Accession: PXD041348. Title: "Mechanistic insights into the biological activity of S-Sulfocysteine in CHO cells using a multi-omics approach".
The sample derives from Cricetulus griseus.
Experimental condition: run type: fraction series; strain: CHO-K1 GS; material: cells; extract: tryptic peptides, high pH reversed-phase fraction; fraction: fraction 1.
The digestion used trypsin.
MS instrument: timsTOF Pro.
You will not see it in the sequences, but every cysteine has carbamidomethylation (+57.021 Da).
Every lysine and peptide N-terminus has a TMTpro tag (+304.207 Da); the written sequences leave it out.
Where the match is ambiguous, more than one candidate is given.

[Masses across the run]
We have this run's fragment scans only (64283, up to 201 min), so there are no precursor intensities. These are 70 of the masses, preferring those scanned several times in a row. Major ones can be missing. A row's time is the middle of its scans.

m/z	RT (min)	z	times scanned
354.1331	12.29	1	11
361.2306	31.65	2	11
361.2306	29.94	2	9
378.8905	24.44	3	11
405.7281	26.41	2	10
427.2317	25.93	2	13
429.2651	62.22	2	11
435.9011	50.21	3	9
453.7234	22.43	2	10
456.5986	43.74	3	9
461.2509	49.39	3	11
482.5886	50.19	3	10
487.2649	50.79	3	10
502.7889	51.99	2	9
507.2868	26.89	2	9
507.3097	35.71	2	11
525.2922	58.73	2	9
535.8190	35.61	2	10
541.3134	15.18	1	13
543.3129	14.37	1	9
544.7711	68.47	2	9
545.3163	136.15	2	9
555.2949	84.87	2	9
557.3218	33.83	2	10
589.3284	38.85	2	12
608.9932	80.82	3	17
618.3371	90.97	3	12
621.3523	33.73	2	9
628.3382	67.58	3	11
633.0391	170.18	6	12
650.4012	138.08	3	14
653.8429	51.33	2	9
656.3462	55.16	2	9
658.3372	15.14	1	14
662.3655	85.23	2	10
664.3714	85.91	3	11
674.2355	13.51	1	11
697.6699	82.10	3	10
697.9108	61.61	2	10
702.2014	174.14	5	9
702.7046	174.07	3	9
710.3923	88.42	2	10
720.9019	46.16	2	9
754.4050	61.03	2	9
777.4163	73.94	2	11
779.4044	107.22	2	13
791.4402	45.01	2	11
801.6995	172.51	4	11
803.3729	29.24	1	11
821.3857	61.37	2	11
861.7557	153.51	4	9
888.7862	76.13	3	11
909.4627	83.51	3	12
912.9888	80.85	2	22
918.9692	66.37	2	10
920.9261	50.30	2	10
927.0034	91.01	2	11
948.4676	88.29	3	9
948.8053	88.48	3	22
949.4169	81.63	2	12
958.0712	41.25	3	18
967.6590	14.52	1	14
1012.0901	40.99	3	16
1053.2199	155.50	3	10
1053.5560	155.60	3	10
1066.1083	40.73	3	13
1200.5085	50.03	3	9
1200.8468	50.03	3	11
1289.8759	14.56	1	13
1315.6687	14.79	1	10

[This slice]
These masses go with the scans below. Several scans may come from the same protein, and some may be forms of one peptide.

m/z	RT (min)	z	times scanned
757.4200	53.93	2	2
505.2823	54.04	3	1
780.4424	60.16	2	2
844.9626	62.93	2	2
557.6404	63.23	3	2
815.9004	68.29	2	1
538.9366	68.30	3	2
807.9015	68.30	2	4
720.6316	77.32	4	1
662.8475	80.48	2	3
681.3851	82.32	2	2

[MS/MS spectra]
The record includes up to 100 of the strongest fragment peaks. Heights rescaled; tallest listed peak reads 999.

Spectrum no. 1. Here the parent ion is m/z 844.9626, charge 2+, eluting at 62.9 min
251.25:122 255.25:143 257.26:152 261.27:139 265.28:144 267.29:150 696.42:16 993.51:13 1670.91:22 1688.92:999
Plausible peptides:
* EETTEVSASK: low, 60%
* something unlisted: low, 40%
Protein: Minor histocompatibility antigen H13 (I79_008888, G3HEA9), if the peptide is right
Explained peaks:
696.42: y4
993.51: b6
1688.92: p

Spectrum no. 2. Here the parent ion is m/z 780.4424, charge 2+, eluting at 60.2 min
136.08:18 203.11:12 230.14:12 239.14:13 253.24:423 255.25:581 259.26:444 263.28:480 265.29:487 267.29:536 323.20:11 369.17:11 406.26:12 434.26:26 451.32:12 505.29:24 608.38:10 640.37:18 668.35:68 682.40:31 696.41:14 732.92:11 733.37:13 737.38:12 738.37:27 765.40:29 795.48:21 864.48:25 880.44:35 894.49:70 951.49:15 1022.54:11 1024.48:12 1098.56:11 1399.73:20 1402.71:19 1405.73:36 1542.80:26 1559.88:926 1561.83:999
Plausible peptides:
* ETTEVSASK: medium, 70%
* something unlisted: very low, 30%
Protein: Minor histocompatibility antigen H13 (I79_008888, G3HEA9), if the peptide is right
Explained peaks:
406.26: a1
434.26: b1
451.32: y1
765.40: b4
795.48: y5
864.48: b5
951.49: b6
1022.54: b7
1559.88: p

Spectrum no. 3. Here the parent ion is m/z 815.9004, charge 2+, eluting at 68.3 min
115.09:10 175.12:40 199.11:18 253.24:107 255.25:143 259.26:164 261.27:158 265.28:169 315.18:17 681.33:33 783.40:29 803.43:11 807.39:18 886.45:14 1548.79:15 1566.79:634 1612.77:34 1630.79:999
Plausible peptides:
* SSSDM[Oxidation]PETITSR: fairly high, 90%
Protein: Minor histocompatibility antigen H13 (I79_008888, G3HEA9)
Explained peaks:
175.12: y1
681.33: b4
803.43: y7
807.39: p-NH3²⁺
1630.79: p

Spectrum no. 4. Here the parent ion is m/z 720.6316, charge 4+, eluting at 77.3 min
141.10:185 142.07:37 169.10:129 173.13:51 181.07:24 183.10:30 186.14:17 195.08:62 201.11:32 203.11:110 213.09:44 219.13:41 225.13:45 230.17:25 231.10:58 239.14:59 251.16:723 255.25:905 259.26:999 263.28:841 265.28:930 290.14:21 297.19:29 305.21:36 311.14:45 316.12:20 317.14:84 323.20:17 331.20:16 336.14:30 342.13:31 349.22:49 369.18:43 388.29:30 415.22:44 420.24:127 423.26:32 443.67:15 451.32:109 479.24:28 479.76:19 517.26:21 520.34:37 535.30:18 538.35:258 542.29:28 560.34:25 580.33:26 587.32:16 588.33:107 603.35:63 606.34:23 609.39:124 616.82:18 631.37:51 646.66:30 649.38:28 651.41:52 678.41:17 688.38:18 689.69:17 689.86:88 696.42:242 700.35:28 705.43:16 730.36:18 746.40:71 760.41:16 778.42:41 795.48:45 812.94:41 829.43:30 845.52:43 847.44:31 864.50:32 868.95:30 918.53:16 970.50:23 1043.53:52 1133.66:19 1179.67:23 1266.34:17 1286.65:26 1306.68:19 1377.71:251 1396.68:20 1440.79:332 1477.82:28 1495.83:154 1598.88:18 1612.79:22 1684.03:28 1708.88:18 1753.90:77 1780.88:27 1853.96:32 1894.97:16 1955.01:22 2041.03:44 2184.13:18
Plausible peptides:
* DPATGTESKEETTEVSASK: fairly high, 90%
Protein: Minor histocompatibility antigen H13 (I79_008888, G3HEA9)
Explained peaks:
305.21: tag ion
420.24: b1
451.32: y1
520.34: y2-H2O
538.35: y2
560.34: a3
588.33: b3
606.34: y11³⁺
609.39: y3
678.41: y4-H2O
696.42: y4
746.40: b5
795.48: y5
812.94: b10²⁺
829.43: b6-H2O
847.44: b6
868.95: b11-NH3²⁺
1477.82: b9-H2O
1495.83: b9
1753.90: b11
2184.13: b15

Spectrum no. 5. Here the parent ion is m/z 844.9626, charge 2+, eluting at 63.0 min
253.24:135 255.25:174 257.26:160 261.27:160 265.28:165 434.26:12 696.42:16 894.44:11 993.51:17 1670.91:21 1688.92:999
Plausible peptides:
* EETTEVSASK: fairly high, 90%
Protein: Minor histocompatibility antigen H13 (I79_008888, G3HEA9)
Explained peaks:
434.26: b1
696.42: y4
894.44: b5
993.51: b6
1688.92: p

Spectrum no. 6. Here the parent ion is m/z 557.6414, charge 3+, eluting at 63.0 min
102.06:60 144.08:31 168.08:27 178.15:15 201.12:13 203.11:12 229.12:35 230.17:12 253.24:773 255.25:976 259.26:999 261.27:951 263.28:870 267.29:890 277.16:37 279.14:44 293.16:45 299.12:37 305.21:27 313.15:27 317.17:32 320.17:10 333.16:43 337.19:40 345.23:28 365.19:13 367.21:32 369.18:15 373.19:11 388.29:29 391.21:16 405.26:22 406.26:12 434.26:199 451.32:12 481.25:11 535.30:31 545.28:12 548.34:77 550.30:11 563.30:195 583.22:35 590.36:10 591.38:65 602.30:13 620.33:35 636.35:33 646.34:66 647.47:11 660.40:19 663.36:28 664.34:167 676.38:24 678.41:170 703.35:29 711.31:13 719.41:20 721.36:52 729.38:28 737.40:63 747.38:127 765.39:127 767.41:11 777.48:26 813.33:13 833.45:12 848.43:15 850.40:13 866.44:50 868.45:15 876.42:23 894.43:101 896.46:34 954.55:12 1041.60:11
Relative to scan 5, this peptide measures about 18.01 Da lighter. Shared peaks include scan 5's b1 and b5. Shifted by that mass: that scan's y4 to 678.41.
Plausible peptides:
* EETTEVSAS[Dehydrated]K: medium, 80%
* EETTEVS[Dehydrated]ASK: very low, 10%
The fragments leave the site open.
Protein: Minor histocompatibility antigen H13 (I79_008888, G3HEA9)
Explained peaks, taking the likeliest candidate:
305.21: tag ion
406.26: a1
434.26: b1
451.32: y1
535.30: a2
545.28: b2-H2O
563.30: b2
591.38: y3
636.35: a3
646.34: b3-H2O
660.40: y4-H2O
664.34: b3
678.41: y4
737.40: a4
747.38: b4-H2O
765.39: b4
777.48: y5
866.44: a5
876.42: b5-H2O
894.43: b5

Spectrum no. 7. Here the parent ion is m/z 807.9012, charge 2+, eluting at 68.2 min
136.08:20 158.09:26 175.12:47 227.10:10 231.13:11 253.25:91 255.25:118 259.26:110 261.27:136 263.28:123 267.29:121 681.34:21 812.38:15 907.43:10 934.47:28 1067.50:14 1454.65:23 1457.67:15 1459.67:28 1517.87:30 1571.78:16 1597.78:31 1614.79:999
Plausible peptides:
* SSSDMPETITSR: fairly high, 90%
Protein: Minor histocompatibility antigen H13 (I79_008888, G3HEA9)
Explained peaks:
158.09: y1-NH3
175.12: y1
681.34: b4
812.38: b5
934.47: y8
1614.79: p

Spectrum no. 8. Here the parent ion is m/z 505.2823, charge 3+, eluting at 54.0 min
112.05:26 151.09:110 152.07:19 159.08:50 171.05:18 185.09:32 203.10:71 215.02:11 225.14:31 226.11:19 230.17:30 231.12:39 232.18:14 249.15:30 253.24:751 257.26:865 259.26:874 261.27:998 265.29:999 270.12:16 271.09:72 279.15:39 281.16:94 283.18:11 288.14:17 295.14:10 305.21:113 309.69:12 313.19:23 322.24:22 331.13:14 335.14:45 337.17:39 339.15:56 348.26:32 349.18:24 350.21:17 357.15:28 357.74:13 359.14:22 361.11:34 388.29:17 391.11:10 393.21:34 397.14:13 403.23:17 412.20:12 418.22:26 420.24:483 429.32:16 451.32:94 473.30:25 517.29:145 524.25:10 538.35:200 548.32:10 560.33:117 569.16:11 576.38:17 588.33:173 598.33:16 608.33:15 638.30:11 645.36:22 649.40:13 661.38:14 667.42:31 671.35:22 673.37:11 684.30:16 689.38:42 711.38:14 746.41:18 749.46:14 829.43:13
Against scan 4, this peptide measures about 1365.67 Da lighter. Recurring here: that scan's b1, b3, y1 and y2.
Plausible peptides:
* DPATGTESK: high, 99%
Protein: Minor histocompatibility antigen H13 (I79_008888, G3HEA9)
Explained peaks:
305.21: tag ion
420.24: b1
451.32: y1
517.29: b2
538.35: y2
560.33: a3
588.33: b3
661.38: a4
689.38: b4
829.43: b6-H2O

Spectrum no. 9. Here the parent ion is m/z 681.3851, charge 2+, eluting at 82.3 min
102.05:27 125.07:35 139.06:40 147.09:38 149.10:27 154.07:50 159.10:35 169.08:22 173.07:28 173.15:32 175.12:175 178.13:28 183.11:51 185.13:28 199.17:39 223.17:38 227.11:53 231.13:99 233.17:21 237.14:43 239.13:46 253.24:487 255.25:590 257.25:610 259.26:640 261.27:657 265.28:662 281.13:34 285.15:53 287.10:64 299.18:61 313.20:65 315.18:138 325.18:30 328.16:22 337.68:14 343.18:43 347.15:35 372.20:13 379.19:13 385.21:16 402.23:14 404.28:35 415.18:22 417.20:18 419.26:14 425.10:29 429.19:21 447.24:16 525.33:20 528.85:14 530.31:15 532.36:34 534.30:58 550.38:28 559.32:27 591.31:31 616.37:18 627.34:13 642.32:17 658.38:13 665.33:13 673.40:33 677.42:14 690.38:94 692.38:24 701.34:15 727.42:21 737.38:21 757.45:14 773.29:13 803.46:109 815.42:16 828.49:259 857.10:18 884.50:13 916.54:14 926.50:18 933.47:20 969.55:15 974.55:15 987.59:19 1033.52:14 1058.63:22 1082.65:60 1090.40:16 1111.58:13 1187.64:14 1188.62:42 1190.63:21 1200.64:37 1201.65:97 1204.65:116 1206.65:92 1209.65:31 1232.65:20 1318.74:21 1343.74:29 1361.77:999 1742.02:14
Plausible peptides:
* NDGVLLAAER: fairly high, 90%
Protein: Proteasome subunit alpha type (Psma4, G3H0C2)
Explained peaks:
102.05: E immonium
175.12: y1
419.26: b1
559.32: y5
591.31: b3
690.38: b4
803.46: b5
828.49: y8
916.54: b6
926.50: y9-NH3
987.59: b7
1058.63: b8
1187.64: b9
1361.77: p

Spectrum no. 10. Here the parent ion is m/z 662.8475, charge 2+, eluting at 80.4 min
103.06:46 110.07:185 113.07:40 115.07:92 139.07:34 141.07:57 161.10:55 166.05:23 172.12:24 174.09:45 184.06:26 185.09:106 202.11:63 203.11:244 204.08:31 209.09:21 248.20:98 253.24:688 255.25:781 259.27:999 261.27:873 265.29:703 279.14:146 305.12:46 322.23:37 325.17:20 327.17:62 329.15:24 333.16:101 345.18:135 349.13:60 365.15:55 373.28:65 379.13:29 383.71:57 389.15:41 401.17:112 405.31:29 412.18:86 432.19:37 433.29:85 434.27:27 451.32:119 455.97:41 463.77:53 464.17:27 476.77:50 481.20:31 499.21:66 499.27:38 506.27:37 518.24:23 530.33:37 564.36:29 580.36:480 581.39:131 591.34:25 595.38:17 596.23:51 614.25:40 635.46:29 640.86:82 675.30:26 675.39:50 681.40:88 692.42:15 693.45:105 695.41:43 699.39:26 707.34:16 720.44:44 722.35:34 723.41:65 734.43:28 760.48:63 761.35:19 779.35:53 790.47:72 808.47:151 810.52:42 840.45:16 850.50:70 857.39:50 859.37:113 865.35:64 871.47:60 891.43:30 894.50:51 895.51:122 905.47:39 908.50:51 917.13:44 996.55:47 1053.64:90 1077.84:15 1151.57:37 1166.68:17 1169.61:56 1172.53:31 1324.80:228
Plausible peptides: unknown

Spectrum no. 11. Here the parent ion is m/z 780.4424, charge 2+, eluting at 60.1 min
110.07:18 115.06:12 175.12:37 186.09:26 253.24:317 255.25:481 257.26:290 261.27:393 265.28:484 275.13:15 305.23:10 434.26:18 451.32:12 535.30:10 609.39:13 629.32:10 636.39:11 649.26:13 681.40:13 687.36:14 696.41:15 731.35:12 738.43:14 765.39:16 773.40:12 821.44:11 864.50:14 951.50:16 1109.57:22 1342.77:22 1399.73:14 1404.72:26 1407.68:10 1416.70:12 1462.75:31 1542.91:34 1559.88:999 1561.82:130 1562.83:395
Relative to scan 5, this peptide measures about 129.04 Da lighter. Recurring here: that scan's b1 and y4. Shifted by that mass: that scan's b5 to 765.39 (b4 here).
Plausible peptides:
* ETTEVSASK: fairly high, 85%
* something unlisted: very low, 15%
Protein: Minor histocompatibility antigen H13 (I79_008888, G3HEA9)
Explained peaks:
434.26: b1
451.32: y1
535.30: b2
609.39: y3
696.41: y4
765.39: b4
951.50: b6
1109.57: b8
1559.88: p

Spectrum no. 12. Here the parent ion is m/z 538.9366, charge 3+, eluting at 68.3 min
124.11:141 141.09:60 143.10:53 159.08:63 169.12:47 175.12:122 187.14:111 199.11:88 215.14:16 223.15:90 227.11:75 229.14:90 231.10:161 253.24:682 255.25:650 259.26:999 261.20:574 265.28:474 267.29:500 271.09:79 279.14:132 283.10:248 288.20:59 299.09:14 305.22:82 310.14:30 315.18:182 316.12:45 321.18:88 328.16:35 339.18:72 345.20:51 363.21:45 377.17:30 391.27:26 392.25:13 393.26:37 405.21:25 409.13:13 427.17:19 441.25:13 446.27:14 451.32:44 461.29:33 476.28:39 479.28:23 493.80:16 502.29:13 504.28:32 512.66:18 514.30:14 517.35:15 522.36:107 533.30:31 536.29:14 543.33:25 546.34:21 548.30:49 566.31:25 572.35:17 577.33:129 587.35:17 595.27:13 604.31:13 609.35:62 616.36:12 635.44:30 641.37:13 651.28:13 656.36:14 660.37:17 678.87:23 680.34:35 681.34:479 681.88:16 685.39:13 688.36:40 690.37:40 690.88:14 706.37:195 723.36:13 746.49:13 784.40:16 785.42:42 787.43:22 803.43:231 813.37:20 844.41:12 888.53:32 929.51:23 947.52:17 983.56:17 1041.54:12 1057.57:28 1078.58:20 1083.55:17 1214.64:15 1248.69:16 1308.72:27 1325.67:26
Compared with scan 3, this peptide measures about 16.00 Da lighter. Recurring here: that scan's b4, y1 and y7.
Plausible peptides:
* SSSDMPETITSR: high, 99%
Protein: Minor histocompatibility antigen H13 (I79_008888, G3HEA9)
Explained peaks:
175.12: y1
305.22: tag ion
392.25: b1
476.28: y4
479.28: b2
548.30: b3-H2O
566.31: b3
577.33: y5
681.34: b4
688.36: y6-H2O
706.37: y6
785.42: y7-H2O
803.43: y7

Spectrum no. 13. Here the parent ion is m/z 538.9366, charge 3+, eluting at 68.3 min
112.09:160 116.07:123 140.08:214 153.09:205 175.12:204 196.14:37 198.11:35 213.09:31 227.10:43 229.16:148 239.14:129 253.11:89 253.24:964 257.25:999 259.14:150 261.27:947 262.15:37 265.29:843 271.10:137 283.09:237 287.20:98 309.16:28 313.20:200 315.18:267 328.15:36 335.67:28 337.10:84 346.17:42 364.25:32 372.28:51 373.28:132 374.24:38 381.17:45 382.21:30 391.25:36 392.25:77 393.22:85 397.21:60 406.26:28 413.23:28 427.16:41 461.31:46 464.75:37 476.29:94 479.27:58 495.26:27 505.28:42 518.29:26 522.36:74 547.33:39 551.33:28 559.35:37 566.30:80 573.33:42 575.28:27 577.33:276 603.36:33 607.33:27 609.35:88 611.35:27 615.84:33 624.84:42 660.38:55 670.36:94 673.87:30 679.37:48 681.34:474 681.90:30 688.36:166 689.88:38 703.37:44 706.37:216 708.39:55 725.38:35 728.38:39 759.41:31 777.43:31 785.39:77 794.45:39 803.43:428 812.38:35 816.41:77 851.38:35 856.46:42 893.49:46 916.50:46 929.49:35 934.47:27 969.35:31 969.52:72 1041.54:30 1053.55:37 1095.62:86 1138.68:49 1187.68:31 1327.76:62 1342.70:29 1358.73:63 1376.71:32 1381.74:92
The same precursor as scan 12 and at about the same time. Recurring here: that scan's b1, b2, b3, b4, y1, y5, y6 and y7.
Plausible peptides:
* SSSDMPETITSR: high, 99%
Protein: Minor histocompatibility antigen H13 (I79_008888, G3HEA9)
Explained peaks:
112.09: R-NH3 immonium
175.12: y1
262.15: y2
346.17: y3-NH3
364.25: a1
392.25: b1
393.22: y7-H2O²⁺
479.27: b2
566.30: b3
577.33: y5
681.34: b4
688.36: y6-H2O
706.37: y6
803.43: y7
812.38: b5
934.47: y8

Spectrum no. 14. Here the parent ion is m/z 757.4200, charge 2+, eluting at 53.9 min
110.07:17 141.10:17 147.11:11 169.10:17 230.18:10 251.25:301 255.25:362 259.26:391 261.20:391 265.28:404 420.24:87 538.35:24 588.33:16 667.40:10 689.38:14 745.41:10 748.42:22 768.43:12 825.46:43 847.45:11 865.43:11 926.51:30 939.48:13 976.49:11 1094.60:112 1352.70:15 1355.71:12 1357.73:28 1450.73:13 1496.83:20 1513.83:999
The same neutral mass as scan 8, at another charge and at about the same time. The peaks in common include that scan's b1, b3, b4 and y2.
Plausible peptides:
* DPATGTESK: fairly high, 90%
Protein: Minor histocompatibility antigen H13 (I79_008888, G3HEA9)
Explained peaks:
420.24: b1
538.35: y2
588.33: b3
667.40: y3
689.38: b4
748.42: p-H2O²⁺
768.43: y4
825.46: y5
847.45: b6
926.51: y6
976.49: b7
1094.60: y8
1513.83: p

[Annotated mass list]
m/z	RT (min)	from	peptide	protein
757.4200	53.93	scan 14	DPATGTESK	Minor histocompatibility antigen H13 (G3HEA9)
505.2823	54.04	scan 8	DPATGTESK	Minor histocompatibility antigen H13 (G3HEA9)
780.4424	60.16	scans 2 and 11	ETTEVSASK	Minor histocompatibility antigen H13 (G3HEA9)
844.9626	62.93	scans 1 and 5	EETTEVSASK	Minor histocompatibility antigen H13 (G3HEA9)
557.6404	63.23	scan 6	EETTEVSAS[Dehydrated]K (site uncertain)	Minor histocompatibility antigen H13 (G3HEA9)
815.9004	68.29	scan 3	SSSDM[Oxidation]PETITSR	Minor histocompatibility antigen H13 (G3HEA9)
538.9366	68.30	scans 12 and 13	SSSDMPETITSR	Minor histocompatibility antigen H13 (G3HEA9)
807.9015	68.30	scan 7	SSSDMPETITSR	Minor histocompatibility antigen H13 (G3HEA9)
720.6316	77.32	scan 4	DPATGTESKEETTEVSASK	Minor histocompatibility antigen H13 (G3HEA9)
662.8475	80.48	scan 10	unassigned	-
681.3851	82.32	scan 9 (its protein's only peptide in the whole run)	NDGVLLAAER	Psma4 (rests on one peptide)

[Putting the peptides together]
- Scans 3, 4, 5, 6, 7, 8, 11, 12, 13 and 14: 5 peptides of Minor histocompatibility antigen H13 (I79_008888, G3HEA9). These scans cover residues 21-32 and 312-330 of its 337 residues. Scans 1 and 2 may belong here too.